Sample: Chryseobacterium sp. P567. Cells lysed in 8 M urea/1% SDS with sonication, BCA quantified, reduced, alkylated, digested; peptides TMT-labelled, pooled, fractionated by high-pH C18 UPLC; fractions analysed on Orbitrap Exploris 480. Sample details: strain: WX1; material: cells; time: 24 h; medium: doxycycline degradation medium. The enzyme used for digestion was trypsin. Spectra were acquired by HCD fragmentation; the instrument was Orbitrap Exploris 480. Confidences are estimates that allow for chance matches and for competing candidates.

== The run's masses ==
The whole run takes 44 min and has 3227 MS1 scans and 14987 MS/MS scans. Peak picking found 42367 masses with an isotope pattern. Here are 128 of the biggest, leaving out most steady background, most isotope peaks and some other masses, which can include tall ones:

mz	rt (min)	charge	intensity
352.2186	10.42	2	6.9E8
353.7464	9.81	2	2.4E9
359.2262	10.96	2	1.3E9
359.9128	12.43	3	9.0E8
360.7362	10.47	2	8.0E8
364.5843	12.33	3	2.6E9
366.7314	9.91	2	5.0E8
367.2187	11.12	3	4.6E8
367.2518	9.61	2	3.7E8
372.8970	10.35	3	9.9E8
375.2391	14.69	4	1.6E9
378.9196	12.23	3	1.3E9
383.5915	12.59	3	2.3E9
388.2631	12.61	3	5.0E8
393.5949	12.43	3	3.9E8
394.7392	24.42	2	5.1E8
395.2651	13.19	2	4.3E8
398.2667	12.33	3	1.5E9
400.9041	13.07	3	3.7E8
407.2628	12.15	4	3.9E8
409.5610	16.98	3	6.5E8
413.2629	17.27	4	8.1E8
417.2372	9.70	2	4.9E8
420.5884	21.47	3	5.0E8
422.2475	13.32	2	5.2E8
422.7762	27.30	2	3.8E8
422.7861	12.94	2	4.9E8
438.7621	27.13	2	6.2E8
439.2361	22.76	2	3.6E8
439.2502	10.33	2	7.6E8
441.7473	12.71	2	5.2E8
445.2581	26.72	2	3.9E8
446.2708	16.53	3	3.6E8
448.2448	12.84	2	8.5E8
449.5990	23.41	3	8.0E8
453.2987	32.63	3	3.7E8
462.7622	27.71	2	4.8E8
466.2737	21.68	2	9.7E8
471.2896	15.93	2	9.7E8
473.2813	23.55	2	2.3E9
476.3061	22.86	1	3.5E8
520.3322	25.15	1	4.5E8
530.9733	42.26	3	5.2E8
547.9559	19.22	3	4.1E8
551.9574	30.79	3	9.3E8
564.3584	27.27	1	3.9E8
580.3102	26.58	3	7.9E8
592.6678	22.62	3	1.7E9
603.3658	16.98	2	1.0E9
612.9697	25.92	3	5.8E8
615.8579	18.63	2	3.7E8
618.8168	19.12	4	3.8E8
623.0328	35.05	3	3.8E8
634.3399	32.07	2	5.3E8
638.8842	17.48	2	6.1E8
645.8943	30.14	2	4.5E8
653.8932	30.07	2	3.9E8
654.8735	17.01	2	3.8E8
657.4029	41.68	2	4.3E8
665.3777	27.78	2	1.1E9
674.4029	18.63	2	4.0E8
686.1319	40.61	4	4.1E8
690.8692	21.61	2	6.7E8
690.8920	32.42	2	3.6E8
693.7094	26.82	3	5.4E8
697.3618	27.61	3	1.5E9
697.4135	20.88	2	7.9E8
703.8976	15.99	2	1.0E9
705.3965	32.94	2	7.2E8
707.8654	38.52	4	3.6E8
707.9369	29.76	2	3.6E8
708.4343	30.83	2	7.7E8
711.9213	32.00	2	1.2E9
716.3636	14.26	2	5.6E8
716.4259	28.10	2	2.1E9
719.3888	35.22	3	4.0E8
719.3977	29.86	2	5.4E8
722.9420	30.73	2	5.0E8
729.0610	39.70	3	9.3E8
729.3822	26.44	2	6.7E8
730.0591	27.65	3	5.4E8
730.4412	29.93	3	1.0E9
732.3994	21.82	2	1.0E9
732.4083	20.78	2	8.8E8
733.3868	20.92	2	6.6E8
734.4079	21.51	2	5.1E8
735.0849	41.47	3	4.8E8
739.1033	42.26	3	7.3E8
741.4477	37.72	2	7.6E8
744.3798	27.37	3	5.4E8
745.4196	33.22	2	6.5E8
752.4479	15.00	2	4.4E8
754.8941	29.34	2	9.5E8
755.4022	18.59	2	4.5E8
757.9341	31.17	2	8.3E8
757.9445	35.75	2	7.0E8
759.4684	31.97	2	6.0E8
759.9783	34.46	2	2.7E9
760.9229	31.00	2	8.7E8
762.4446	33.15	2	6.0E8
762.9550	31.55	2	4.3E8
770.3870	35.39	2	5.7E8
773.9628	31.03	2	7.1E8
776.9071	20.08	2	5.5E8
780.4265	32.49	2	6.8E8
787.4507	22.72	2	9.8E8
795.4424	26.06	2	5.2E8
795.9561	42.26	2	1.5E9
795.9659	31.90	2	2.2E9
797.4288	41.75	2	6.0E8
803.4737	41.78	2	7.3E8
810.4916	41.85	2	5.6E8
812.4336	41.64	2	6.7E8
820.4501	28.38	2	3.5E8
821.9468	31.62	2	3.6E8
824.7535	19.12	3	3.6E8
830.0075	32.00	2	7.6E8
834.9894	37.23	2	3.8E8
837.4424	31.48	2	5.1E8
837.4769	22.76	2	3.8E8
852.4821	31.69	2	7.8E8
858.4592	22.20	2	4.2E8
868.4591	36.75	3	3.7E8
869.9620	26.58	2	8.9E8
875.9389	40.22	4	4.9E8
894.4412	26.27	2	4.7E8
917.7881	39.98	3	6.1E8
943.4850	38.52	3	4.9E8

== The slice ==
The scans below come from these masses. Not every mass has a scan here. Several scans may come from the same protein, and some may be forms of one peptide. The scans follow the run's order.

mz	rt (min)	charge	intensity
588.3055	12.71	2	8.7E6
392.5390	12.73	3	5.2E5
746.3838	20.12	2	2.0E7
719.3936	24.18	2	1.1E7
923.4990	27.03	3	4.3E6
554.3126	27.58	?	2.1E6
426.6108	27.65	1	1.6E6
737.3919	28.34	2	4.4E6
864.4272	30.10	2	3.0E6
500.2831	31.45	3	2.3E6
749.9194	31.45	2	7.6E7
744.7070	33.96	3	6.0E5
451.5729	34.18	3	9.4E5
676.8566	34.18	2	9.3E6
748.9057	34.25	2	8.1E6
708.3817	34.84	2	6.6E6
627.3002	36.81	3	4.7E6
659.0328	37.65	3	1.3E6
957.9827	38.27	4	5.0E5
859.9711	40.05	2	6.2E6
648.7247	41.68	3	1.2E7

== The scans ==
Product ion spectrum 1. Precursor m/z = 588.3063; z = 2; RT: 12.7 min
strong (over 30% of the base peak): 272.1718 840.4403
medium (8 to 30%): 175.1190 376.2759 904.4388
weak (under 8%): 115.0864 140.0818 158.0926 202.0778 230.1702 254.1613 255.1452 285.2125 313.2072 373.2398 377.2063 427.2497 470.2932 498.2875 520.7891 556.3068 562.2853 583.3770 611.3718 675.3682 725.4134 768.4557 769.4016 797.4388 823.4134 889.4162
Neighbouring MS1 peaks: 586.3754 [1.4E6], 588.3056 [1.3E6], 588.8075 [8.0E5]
Identified fragments:
y1	175.1190
y2	272.1718
b1	377.2063
b3	562.2853
b4	675.3682
b6	904.4388
y1-NH3	158.0926
y2-H2O	254.1613
y2-NH3	255.1452
b2-CH4SO	427.2497
b3-CH4SO	498.2875
b4-CH4SO	611.3718
b5-CH4SO	725.4134
b6-CH4SO	840.4403
parent-CH4SO 2+	556.3068
cleaved tag	230.1702
Top hit: (tmt)-M(ox)NAINDPR
Confidence: 99%
Protein: Fused isobutyryl-CoA mutase (icmF, A0A1Z3W583, Chryseobacterium indologenes)

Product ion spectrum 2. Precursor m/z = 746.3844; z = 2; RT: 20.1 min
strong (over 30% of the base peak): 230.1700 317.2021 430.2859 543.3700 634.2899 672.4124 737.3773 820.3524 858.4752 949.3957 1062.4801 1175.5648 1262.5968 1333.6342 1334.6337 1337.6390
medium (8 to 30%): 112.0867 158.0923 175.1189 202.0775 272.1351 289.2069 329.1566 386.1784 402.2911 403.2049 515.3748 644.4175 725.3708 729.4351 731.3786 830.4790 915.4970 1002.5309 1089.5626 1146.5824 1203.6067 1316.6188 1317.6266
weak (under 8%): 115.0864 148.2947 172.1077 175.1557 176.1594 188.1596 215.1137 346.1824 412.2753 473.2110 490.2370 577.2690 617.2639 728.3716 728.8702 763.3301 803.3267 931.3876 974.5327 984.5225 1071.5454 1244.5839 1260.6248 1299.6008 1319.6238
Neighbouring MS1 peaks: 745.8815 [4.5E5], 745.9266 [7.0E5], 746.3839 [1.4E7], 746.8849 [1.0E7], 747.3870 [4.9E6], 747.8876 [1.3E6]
Identified fragments:
y1	175.1189
y4	346.1824
y5	403.2049
y6	490.2370
y7	577.2690
y8	634.2899
y9	763.3301
y10	820.3524
y11	949.3957
y12	1062.4801
y13	1175.5648
b1	317.2021
b2	430.2859
b3	543.3700
b4	672.4124
b5	729.4351
b6	858.4752
b7	915.4970
b8	1002.5309
b9	1089.5626
b10	1146.5824
b11	1203.6067
b12	1260.6248
y1-NH3	158.0923
y2-NH3	215.1137
y3-NH3	272.1351
y4-NH3	329.1566
y5-NH3	386.1784
y6-NH3	473.2110
y8-NH3	617.2639
y10-NH3	803.3267
y11-H2O	931.3876
b2-H2O	412.2753
b8-H2O	984.5225
b9-H2O	1071.5454
a1	289.2069
a2	402.2911
a3	515.3748
a4	644.4175
a6	830.4790
a8	974.5327
parent-H2O 2+	737.3773
immonium R-NH3	112.0867
cleaved tag	230.1700
Top hit: (tmt)-SLLEGEGSSGGGGR
Confidence: 99%
Protein: Keratin, type I cytoskeletal 10 (KRT10, P13645, Homo sapiens) (or a close relative), a common contaminant

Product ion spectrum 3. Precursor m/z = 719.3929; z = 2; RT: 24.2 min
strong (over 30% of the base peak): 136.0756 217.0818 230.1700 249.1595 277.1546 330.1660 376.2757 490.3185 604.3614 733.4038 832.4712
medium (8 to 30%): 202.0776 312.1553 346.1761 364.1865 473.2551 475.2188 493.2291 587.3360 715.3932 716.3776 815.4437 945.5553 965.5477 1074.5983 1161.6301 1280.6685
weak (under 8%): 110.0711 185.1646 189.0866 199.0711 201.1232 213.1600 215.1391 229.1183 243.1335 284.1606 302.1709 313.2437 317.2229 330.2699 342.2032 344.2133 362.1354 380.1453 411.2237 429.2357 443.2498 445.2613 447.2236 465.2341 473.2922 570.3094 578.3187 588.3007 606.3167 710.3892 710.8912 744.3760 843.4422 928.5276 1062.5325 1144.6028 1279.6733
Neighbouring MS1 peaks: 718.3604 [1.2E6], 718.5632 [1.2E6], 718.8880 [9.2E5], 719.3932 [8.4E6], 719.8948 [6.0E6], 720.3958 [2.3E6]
Identified fragments:
y1	376.2757
y2	490.3185
y3	604.3614
y4	733.4038
y5	832.4712
y6	945.5553
y7	1074.5983
y8	1161.6301
b2	277.1546
b3	364.1865
b4	493.2291
b5	606.3167
y2-NH3	473.2922
y3-NH3	587.3360
y4-H2O	715.3932
y4-NH3	716.3776
y5-NH3	815.4437
y6-NH3	928.5276
y8-NH3	1144.6028
b3-H2O	346.1761
b4-H2O	475.2188
b5-H2O	588.3007
a2	249.1595
a4	465.2341
a5	578.3187
parent-H2O 2+	710.3892
internal IV-CO	185.1646
internal SE-CO	189.0866
internal SE-H2O	199.0711
internal LS	201.1232
internal IV	213.1600
internal EI-CO	215.1391
internal SE	217.0818
internal VE	229.1183
internal EI	243.1335
internal LSE-H2O	312.1553
internal LSE	330.1660
internal EIV	342.2032
internal SEIV	429.2357
internal LSEI	443.2498
immonium Y	136.0756
cleaved tag	230.1700
parent-H2O 2+ isotope	710.8912
Top hit: YLSEIVENNK(tmt)
Confidence: 99%
Protein: Fused isobutyryl-CoA mutase (icmF, A0A1Z3W583, Chryseobacterium indologenes)

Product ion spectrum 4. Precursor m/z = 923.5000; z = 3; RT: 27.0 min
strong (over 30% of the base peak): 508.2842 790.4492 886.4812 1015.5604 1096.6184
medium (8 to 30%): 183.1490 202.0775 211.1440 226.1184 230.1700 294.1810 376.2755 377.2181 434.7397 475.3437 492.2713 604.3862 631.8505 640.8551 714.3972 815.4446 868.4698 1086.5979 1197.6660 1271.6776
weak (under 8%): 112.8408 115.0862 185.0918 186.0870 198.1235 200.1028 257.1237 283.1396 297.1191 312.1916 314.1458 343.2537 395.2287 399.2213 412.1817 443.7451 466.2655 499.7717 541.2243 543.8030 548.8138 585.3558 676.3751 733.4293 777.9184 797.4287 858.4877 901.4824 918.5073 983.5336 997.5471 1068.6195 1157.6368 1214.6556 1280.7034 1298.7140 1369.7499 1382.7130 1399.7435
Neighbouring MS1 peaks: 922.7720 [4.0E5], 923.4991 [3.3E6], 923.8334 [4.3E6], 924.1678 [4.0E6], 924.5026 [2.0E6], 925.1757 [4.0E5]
Identified fragments:
y1	376.2755
y2	475.3437
y3	604.3862
y4	733.4293
y5	790.4492
y6	918.5073
y7	1015.5604
y7 2+	508.2842
y8	1086.5979
y8 2+	543.8030
y9	1157.6368
y10	1214.6556
y11	1271.6776
y12	1399.7435
b1	343.2537
b3	585.3558
b4	714.3972
b10	1298.7140
b11	1369.7499
y3-NH3 2+	294.1810
y6-NH3	901.4824
y7-H2O	997.5471
y7-NH3 2+	499.7717
y12-NH3	1382.7130
b10-H2O	1280.7034
internal PI-CO	183.1490
internal SP	185.0918
internal QG	186.0870
internal PQ-CO	198.1235
internal AQ	200.1028
internal PI	211.1440
internal PQ	226.1184
internal AQG	257.1237
internal PQG	283.1396
internal PIT	312.1916
internal AQGG	314.1458
internal SPIT	399.2213
internal PQGE	412.1817
internal PQGEE	541.2243
cleaved tag	230.1700
Top hit: (tmt)-INQESSPITVAQGGAAPQGEEVK(tmt)
Confidence: 98%
Protein: Cytochrome C (EG352_11855, A0AAD0YVY3, Chryseobacterium indologenes)

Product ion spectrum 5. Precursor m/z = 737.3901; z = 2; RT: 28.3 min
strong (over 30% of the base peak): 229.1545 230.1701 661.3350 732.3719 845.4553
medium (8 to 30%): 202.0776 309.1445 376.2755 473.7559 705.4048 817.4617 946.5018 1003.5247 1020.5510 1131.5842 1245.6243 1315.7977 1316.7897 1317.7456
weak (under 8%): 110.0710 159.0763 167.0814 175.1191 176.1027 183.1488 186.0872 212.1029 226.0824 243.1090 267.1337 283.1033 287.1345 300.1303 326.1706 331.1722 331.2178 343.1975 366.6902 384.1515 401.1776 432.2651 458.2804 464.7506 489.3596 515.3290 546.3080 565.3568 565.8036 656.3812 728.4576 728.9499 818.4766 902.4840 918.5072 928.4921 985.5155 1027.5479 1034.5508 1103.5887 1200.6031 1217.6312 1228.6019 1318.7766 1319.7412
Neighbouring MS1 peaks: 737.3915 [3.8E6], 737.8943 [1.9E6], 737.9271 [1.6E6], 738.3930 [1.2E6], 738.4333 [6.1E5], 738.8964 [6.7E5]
Identified fragments:
y2	229.1545
y3	343.1975
b1	331.2178
b2	432.2651
b3	546.3080
b4	661.3350
b5	732.3719
b6	845.4553
b7	946.5018
b8	1003.5247
b9	1131.5842
b10	1245.6243
y3-NH3	326.1706
b7-H2O	928.4921
b8-H2O	985.5155
b10-NH3	1228.6019
a6	817.4617
a7	918.5072
a9	1103.5887
a10	1217.6312
internal TG	159.0763
internal GQ	186.0872
internal NP	212.1029
internal QN	243.1090
internal TGQ	287.1345
internal GQN	300.1303
internal TGQN	401.1776
cleaved tag	230.1701
Top hit: (tmt)-TTNDALTGQNPL
Confidence: 99%
Protein: Gliding motility-associated C-terminal domain-containing protein (EU348_17510, A0A411DR69, Chryseobacterium indologenes)

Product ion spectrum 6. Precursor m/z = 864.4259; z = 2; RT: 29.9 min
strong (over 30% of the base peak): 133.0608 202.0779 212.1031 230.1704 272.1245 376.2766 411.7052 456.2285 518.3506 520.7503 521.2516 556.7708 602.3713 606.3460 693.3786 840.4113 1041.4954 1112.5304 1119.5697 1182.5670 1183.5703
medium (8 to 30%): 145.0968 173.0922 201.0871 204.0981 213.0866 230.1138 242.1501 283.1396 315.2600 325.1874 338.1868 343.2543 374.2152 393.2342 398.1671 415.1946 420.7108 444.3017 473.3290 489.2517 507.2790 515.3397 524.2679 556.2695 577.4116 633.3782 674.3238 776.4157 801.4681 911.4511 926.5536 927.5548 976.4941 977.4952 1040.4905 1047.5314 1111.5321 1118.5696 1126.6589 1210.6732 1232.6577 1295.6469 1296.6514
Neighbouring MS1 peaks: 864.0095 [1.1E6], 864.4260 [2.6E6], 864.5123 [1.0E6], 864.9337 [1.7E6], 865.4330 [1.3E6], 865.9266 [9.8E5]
Identified fragments:
y1	133.0608
y2	204.0981
b1	393.2342
b2	507.2790
b3	606.3460
b4	693.3786
b6	911.4511
b7	1040.4905
b8	1111.5321
b9	1182.5670
b10	1295.6469
y4-H2O	415.1946
cleaved tag	230.1704
b7 isotope	1041.4954
Top hit: (tmt)-YNVSMSEAAIQTAN
Confidence: 99%
Protein: TolC family protein (EU348_05805, A0A411DK44, Chryseobacterium indologenes)

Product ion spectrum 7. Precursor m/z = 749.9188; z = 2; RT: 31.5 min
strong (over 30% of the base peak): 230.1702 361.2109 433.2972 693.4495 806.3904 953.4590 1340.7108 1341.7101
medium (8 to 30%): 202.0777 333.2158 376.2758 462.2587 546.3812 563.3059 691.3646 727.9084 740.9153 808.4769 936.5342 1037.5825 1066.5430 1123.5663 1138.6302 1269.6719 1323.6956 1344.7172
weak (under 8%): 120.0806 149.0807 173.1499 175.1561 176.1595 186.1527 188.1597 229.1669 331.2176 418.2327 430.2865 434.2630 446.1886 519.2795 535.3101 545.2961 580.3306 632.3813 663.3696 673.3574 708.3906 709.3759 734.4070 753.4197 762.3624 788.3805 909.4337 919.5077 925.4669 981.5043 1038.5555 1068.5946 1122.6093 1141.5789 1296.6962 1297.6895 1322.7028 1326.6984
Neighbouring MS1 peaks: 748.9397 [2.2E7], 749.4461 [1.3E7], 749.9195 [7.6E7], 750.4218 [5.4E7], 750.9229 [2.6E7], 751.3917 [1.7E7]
Identified fragments:
y1	376.2758
y2	433.2972
y3	546.3812
y4	693.4495
y5	808.4769
y6	936.5342
y7	1037.5825
y8	1138.6302
b1	361.2109
b2	462.2587
b3	563.3059
b4	691.3646
b5	806.3904
b6	953.4590
b7	1066.5430
b8	1123.5663
y6-NH3	919.5077
b3-H2O	545.2961
b4-H2O	673.3574
b5-H2O	788.3805
a1	333.2158
a2	434.2630
a3	535.3101
a4	663.3696
a6	925.4669
a7	1038.5555
parent-H2O 2+	740.9153
internal TTQD	446.1886
immonium F	120.0806
cleaved tag	230.1702
Top hit: (tmt)-MTTQDFIGK(tmt)
Confidence: 99%
Protein: Diphosphomevalonate decarboxylase (EU348_03690, A0A411DIY6, Chryseobacterium indologenes)

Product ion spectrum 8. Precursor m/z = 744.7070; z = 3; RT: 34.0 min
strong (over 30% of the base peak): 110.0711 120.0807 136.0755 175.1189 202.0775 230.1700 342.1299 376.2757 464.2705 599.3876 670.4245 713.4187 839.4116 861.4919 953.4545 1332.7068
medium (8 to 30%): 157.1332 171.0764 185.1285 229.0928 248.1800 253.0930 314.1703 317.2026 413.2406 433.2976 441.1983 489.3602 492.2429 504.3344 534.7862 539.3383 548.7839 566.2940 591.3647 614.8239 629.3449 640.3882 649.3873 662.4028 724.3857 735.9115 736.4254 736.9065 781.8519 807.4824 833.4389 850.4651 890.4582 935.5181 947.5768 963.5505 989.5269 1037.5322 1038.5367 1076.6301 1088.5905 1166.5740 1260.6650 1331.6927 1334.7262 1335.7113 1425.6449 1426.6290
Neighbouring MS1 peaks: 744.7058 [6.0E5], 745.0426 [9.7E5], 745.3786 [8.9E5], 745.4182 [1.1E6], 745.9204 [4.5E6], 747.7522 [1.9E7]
Identified fragments:
y1	175.1189
y5	599.3876
y6	670.4245
y7	807.4824
y9	1037.5322
y10	1166.5740
b1	317.2026
b2	464.2705
b4	724.3857
b5	839.4116
b6	953.4545
b10	1425.6449
b11 2+	781.8519
immonium H	110.0711
immonium F	120.0807
immonium Y	136.0755
cleaved tag	230.1700
y9 isotope	1038.5367
Top hit: (tmt)-SFPYDNLEDDHAPITLR
Confidence: 99%
Protein: SPFH domain-containing protein (EG352_02365, A0A5R9PM51, Chryseobacterium indologenes)

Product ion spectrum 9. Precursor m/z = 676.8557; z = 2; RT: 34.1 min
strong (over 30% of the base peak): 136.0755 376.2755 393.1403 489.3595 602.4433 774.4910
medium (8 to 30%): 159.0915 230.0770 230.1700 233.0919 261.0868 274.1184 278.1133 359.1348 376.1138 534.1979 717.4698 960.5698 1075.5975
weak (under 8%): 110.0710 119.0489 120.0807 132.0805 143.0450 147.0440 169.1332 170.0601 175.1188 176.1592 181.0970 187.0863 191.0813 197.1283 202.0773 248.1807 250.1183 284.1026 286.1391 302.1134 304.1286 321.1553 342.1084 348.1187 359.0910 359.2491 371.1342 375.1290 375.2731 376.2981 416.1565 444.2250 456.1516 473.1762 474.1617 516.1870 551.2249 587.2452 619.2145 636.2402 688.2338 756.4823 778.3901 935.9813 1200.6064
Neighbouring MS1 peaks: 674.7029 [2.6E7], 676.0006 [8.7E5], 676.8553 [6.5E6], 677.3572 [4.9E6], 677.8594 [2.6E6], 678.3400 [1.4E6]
Identified fragments:
y1	376.2755
y2	489.3595
y3	602.4433
y4	717.4698
y5	774.4910
y6	960.5698
y7	1075.5975
b2	278.1133
b3	393.1403
b5	636.2402
y1-NH3	359.2491
y5-H2O	756.4823
b2-NH3	261.0868
b3-H2O	375.1290
b3-NH3	376.1138
b5-NH3	619.2145
a2	250.1183
internal ND	230.0770
internal DW-CO	274.1184
internal GDL	286.1391
internal DW	302.1134
internal DWG	359.1348
internal NDW	416.1565
internal NDWG	473.1762
internal DWGD	474.1617
immonium Y	136.0755
immonium W	159.0915
cleaved tag	230.1700
Top hit: YNDWGDLIK(tmt)
Confidence: 99%
Protein: Fused isobutyryl-CoA mutase (icmF, A0A1Z3W583, Chryseobacterium indologenes)

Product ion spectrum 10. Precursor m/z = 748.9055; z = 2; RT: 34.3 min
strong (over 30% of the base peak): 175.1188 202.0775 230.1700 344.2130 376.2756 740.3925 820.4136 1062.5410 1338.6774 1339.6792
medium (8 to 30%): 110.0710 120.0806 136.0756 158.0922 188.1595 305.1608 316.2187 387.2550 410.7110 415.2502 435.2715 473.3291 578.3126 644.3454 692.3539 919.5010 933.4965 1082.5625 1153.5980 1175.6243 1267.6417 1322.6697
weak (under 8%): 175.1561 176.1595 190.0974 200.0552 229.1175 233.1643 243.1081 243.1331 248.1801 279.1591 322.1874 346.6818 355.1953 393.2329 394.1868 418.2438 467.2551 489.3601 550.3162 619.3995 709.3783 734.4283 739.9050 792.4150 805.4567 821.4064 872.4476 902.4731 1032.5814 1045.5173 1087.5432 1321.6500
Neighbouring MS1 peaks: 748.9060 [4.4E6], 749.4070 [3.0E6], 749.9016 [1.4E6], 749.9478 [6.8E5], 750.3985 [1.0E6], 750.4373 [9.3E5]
Identified fragments:
y1	175.1188
y2	322.1874
y3	435.2715
y6	805.4567
y7	919.5010
y8	1082.5625
y9	1153.5980
b1	344.2130
b2	415.2502
b3	578.3126
b4	692.3539
b5	820.4136
b6	933.4965
b7	1062.5410
b8	1175.6243
y1-NH3	158.0922
y2-NH3	305.1608
y3-NH3	418.2438
y7-NH3	902.4731
b7-NH3	1045.5173
a1	316.2187
a2	387.2550
a3	550.3162
a5	792.4150
parent-H2O 2+	739.9050
parent-NH3 2+	740.3925
internal NQ	243.1081
internal LE	243.1331
immonium F	120.0806
immonium Y	136.0756
cleaved tag	230.1700
Top hit: (tmt)-NAYNQLELFR
Confidence: 99%
Protein: Bacteroides conjugation system ATPase, TraG family (SAMN05421785_11275, A0A1N7QIZ0, Chryseobacterium gambrini)

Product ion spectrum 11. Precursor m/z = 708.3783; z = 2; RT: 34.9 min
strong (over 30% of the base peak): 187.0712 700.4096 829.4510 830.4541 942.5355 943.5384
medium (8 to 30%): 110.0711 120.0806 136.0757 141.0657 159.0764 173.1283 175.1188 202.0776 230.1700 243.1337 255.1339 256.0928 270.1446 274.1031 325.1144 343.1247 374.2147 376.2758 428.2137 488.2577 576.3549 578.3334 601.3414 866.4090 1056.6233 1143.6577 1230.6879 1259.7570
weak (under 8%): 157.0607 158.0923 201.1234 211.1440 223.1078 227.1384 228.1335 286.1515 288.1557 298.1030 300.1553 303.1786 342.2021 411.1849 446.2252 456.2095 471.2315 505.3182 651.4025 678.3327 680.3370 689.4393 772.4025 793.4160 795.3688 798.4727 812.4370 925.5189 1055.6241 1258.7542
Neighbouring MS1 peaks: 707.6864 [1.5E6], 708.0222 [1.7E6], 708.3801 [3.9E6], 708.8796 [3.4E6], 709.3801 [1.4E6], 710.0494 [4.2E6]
Identified fragments:
y1	175.1188
y2	303.1786
y3	374.2147
y4	488.2577
y5	601.3414
y6	700.4096
y7	829.4510
y8	942.5355
y9	1055.6241
b2	187.0712
b3	274.1031
y1-NH3	158.0923
y2-NH3	286.1515
y4-NH3	471.2315
b3-H2O	256.0928
b4-H2O	343.1247
b5-H2O	456.2095
a2	159.0764
internal SI-CO	173.1283
internal SI	201.1234
internal LN	228.1335
internal LE	243.1337
internal SSI-H2O	270.1446
internal SSI	288.1557
internal LEV	342.2021
Top hit: GESSILEVLNAQR
Confidence: 99%
Protein: TolC family protein (EU348_05805, A0A411DK44, Chryseobacterium indologenes)

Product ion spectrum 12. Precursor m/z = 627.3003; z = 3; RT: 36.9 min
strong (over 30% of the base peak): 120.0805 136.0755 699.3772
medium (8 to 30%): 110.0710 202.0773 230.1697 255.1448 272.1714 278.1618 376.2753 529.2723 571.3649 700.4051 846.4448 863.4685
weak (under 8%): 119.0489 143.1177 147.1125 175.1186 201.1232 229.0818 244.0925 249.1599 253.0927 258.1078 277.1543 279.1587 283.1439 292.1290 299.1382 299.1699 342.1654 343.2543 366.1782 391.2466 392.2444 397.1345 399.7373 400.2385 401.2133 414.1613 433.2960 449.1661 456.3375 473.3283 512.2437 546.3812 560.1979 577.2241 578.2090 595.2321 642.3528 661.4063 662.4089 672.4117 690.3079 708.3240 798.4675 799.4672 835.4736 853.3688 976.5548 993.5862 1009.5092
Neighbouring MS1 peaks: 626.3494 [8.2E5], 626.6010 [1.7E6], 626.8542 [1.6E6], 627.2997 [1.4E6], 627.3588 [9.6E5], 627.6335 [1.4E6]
Identified fragments:
y1	175.1186
y2	272.1714
y3	401.2133
y4	529.2723
y5	642.3528
y6	699.3772
y7	846.4448
y8	1009.5092
b2	244.0925
b5	595.2321
b6	708.3240
y2-NH3	255.1448
y4-NH3	512.2437
b4-H2O	414.1613
b5-H2O	577.2241
b5-NH3	578.2090
b6-H2O	690.3079
b7-H2O	853.3688
internal YL-CO	249.1599
internal QE	258.1078
internal YL	277.1543
internal GIQ	299.1699
immonium F	120.0805
immonium Y	136.0755
Top hit: QDSTYLYYFGIQEPR
Confidence: 99%
Protein: a variant or close relative of Xaa-Pro aminopeptidase (EG352_03690, A0AAD0YQE6, Chryseobacterium indologenes)

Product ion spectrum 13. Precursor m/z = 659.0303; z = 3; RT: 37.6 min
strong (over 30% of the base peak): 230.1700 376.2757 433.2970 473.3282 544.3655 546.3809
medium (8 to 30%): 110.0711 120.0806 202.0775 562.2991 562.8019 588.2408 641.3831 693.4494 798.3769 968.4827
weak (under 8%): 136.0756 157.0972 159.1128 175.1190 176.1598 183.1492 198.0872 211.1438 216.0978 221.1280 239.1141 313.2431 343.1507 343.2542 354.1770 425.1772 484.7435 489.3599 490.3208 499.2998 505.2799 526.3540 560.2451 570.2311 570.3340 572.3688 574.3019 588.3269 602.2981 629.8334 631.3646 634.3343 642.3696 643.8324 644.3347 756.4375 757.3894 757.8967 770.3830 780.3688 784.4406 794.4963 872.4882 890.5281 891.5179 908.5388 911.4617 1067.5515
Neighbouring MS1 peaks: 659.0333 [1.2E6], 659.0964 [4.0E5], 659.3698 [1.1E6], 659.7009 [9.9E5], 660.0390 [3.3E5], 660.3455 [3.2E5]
Identified fragments:
y1	376.2757
y2	433.2970
y3	546.3809
y4	693.4494
y5	794.4963
y6	908.5388
b2	239.1141
b4	425.1772
b5	588.2408
b6 2+	343.1507
b7	798.3769
b8	911.4617
b9	968.4827
b9 2+	484.7435
b10	1067.5515
y6-H2O	890.5281
y6-NH3	891.5179
b5-H2O	570.2311
b7-H2O	780.3688
a5	560.2451
a7	770.3830
internal GV	157.0972
internal PI-CO	183.1492
internal NT-H2O	198.0872
internal PI	211.1438
internal NT	216.0978
immonium H	110.0711
immonium F	120.0806
immonium Y	136.0756
cleaved tag	230.1700
Top hit: HTGEYPIIGVNTFLGK(tmt)
Confidence: 99%
Protein: Fused isobutyryl-CoA mutase (icmF, A0A1Z3W583, Chryseobacterium indologenes)

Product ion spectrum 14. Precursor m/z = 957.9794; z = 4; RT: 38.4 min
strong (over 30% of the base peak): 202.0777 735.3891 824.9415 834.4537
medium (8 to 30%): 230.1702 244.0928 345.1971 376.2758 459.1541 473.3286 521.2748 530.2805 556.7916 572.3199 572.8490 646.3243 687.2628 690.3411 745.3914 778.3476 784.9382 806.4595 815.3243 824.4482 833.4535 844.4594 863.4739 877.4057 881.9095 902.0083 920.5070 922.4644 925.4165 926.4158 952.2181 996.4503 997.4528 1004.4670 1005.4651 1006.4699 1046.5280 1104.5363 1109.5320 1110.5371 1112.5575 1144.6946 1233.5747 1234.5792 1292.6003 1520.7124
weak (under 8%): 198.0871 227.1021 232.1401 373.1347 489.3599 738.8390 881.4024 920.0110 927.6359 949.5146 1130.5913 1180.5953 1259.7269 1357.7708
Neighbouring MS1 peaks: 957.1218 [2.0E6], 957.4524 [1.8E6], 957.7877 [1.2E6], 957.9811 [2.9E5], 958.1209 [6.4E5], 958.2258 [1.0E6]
Identified fragments:
y1	376.2758
y8	1180.5953
y14 2+	922.4644
b4	646.3243
b5	745.3914
b6	844.4594
b9	1130.5913
cleaved tag	230.1702
Top hit: (tmt)-SAEEVVNTAIQEDAN(deam)AIALTSYQGGHNEYFK(tmt)
Confidence: 45%
Competing matches: (tmt)-SAEEVVNTAIQ(deam)EDANAIALTSYQGGHNEYFK(tmt) (10%)
Protein: Fused isobutyryl-CoA mutase (icmF, A0A1Z3W583, Chryseobacterium indologenes), if the peptide is right

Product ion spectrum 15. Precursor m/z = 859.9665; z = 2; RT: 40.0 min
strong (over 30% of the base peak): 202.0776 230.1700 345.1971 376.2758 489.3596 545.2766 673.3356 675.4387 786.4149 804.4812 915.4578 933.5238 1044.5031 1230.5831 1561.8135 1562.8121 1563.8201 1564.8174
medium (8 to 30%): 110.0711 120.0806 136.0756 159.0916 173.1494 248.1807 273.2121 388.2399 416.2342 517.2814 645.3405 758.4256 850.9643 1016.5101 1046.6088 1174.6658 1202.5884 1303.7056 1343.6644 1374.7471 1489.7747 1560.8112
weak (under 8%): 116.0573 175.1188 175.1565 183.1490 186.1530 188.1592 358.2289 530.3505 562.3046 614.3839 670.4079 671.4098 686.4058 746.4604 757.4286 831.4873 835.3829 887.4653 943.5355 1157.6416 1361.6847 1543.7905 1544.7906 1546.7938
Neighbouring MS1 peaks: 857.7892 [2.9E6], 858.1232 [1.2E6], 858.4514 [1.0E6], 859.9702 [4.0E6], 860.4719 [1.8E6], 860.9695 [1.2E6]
Identified fragments:
y1	376.2758
y2	489.3596
y3	675.4387
y4	804.4812
y5	933.5238
y6	1046.6088
y7	1174.6658
y8	1303.7056
y9	1374.7471
b1	345.1971
b2	416.2342
b3	545.2766
b4	673.3356
b5	786.4149
b6	915.4578
b7	1044.5031
b8	1230.5831
b9	1343.6644
y7-NH3	1157.6416
a2	388.2399
a3	517.2814
a4	645.3405
a5	758.4256
a6	887.4653
a7	1016.5101
a8	1202.5884
parent-H2O 2+	850.9643
immonium W	159.0916
cleaved tag	230.1700
Top hit: (tmt)-DAEQIEEWLK(tmt)
Confidence: 90%
Protein: LysR family transcriptional regulator (EG352_20365, A0AAD0YZF8, Chryseobacterium indologenes)

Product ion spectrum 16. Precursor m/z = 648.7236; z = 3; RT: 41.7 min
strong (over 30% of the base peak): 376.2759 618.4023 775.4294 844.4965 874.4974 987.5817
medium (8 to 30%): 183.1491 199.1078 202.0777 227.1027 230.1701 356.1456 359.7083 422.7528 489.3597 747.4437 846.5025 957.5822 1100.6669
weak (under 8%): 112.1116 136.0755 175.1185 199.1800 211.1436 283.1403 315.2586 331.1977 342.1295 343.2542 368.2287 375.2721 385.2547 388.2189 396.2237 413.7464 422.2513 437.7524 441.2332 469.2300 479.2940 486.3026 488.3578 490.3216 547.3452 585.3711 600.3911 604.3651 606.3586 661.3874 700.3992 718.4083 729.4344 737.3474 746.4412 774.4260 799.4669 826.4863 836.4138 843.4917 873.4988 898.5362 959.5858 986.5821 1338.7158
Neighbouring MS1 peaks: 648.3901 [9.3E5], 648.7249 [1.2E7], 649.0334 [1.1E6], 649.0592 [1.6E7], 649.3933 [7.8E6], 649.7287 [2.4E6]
Identified fragments:
y1	376.2759
y2	489.3597
y3	618.4023
y4	747.4437
y5	844.4965
y5 2+	422.7528
y6	957.5822
y6 2+	479.2940
y8 2+	585.3711
b1	343.2542
b2	490.3216
b3	547.3452
b4	604.3651
b5	661.3874
b6	718.4083
b7	775.4294
b8	874.4974
b9	987.5817
b10	1100.6669
y3-H2O	600.3911
y4-H2O	729.4344
y5-H2O	826.4863
y5-H2O 2+	413.7464
b6-H2O	700.3992
a1	315.2586
a8	846.5025
a9	959.5858
internal LP-CO	183.1491
internal PE-CO	199.1078
internal LP	211.1436
internal PE	227.1027
internal PEE	356.1456
internal LPEE	469.2300
cleaved tag	230.1701
Top hit: (tmt)-IFGGGGGVILPEEIK(tmt)
Confidence: 99%
Protein: Fused isobutyryl-CoA mutase (icmF, A0A1Z3W583, Chryseobacterium indologenes)

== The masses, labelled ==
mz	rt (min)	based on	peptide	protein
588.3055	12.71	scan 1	(tmt)-M(ox)NAINDPR	icmF
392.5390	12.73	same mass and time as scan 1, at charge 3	(tmt)-M(ox)NAINDPR	icmF
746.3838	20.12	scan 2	(tmt)-SLLEGEGSSGGGGR	KRT10 of Homo sapiens (or a close relative), a contaminant
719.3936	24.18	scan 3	YLSEIVENNK(tmt)	icmF
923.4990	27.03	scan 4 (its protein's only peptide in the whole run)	(tmt)-INQESSPITVAQGGAAPQGEEVK(tmt)	Cytochrome C (A0AAD0YVY3) (rests on one peptide)
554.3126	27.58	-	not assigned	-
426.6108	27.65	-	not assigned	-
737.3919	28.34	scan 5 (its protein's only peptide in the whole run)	(tmt)-TTNDALTGQNPL	Gliding motility-associated C-terminal domain-containing protein (A0A411DR69) (rests on one peptide)
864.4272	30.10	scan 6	(tmt)-YNVSMSEAAIQTAN	TolC family protein (A0A411DK44)
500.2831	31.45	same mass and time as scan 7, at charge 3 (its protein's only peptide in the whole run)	(tmt)-MTTQDFIGK(tmt)	Diphosphomevalonate decarboxylase (A0A411DIY6) (rests on one peptide)
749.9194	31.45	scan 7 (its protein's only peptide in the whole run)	(tmt)-MTTQDFIGK(tmt)	Diphosphomevalonate decarboxylase (A0A411DIY6) (rests on one peptide)
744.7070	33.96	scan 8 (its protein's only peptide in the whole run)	(tmt)-SFPYDNLEDDHAPITLR	SPFH domain-containing protein (A0A5R9PM51) (rests on one peptide)
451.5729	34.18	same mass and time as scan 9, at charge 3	YNDWGDLIK(tmt)	icmF
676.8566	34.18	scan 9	YNDWGDLIK(tmt)	icmF
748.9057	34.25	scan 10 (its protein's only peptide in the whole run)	(tmt)-NAYNQLELFR	Bacteroides conjugation system ATPase, TraG family (A0A1N7QIZ0) (rests on one peptide)
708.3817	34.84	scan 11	GESSILEVLNAQR	TolC family protein (A0A411DK44)
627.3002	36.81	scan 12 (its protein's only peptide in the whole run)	QDSTYLYYFGIQEPR	a variant or close relative of Xaa-Pro aminopeptidase (A0AAD0YQE6) (rests on one peptide)
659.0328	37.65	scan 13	HTGEYPIIGVNTFLGK(tmt)	icmF
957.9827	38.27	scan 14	(tmt)-SAEEVVNTAIQEDAN(deam)AIALTSYQGGHNEYFK(tmt) (only a guess)	icmF, if the peptide is right
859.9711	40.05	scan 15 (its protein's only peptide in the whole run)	(tmt)-DAEQIEEWLK(tmt)	LysR family transcriptional regulator (A0AAD0YZF8) (rests on one peptide)
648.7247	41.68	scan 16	(tmt)-IFGGGGGVILPEEIK(tmt)	icmF

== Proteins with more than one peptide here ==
- Scans 1, 3, 9, 13 and 16: 5 peptides of Fused isobutyryl-CoA mutase (icmF, A0A1Z3W583, Chryseobacterium indologenes). These scans cover residues 96-110, 252-259, 432-441, 537-545 and 1015-1030 of its 1115 residues. Scan 14 may belong here too.
- Scans 6 and 11: 2 peptides of TolC family protein (EU348_05805, A0A411DK44, Chryseobacterium indologenes). These scans cover residues 49-62 and 375-387 of its 421 residues.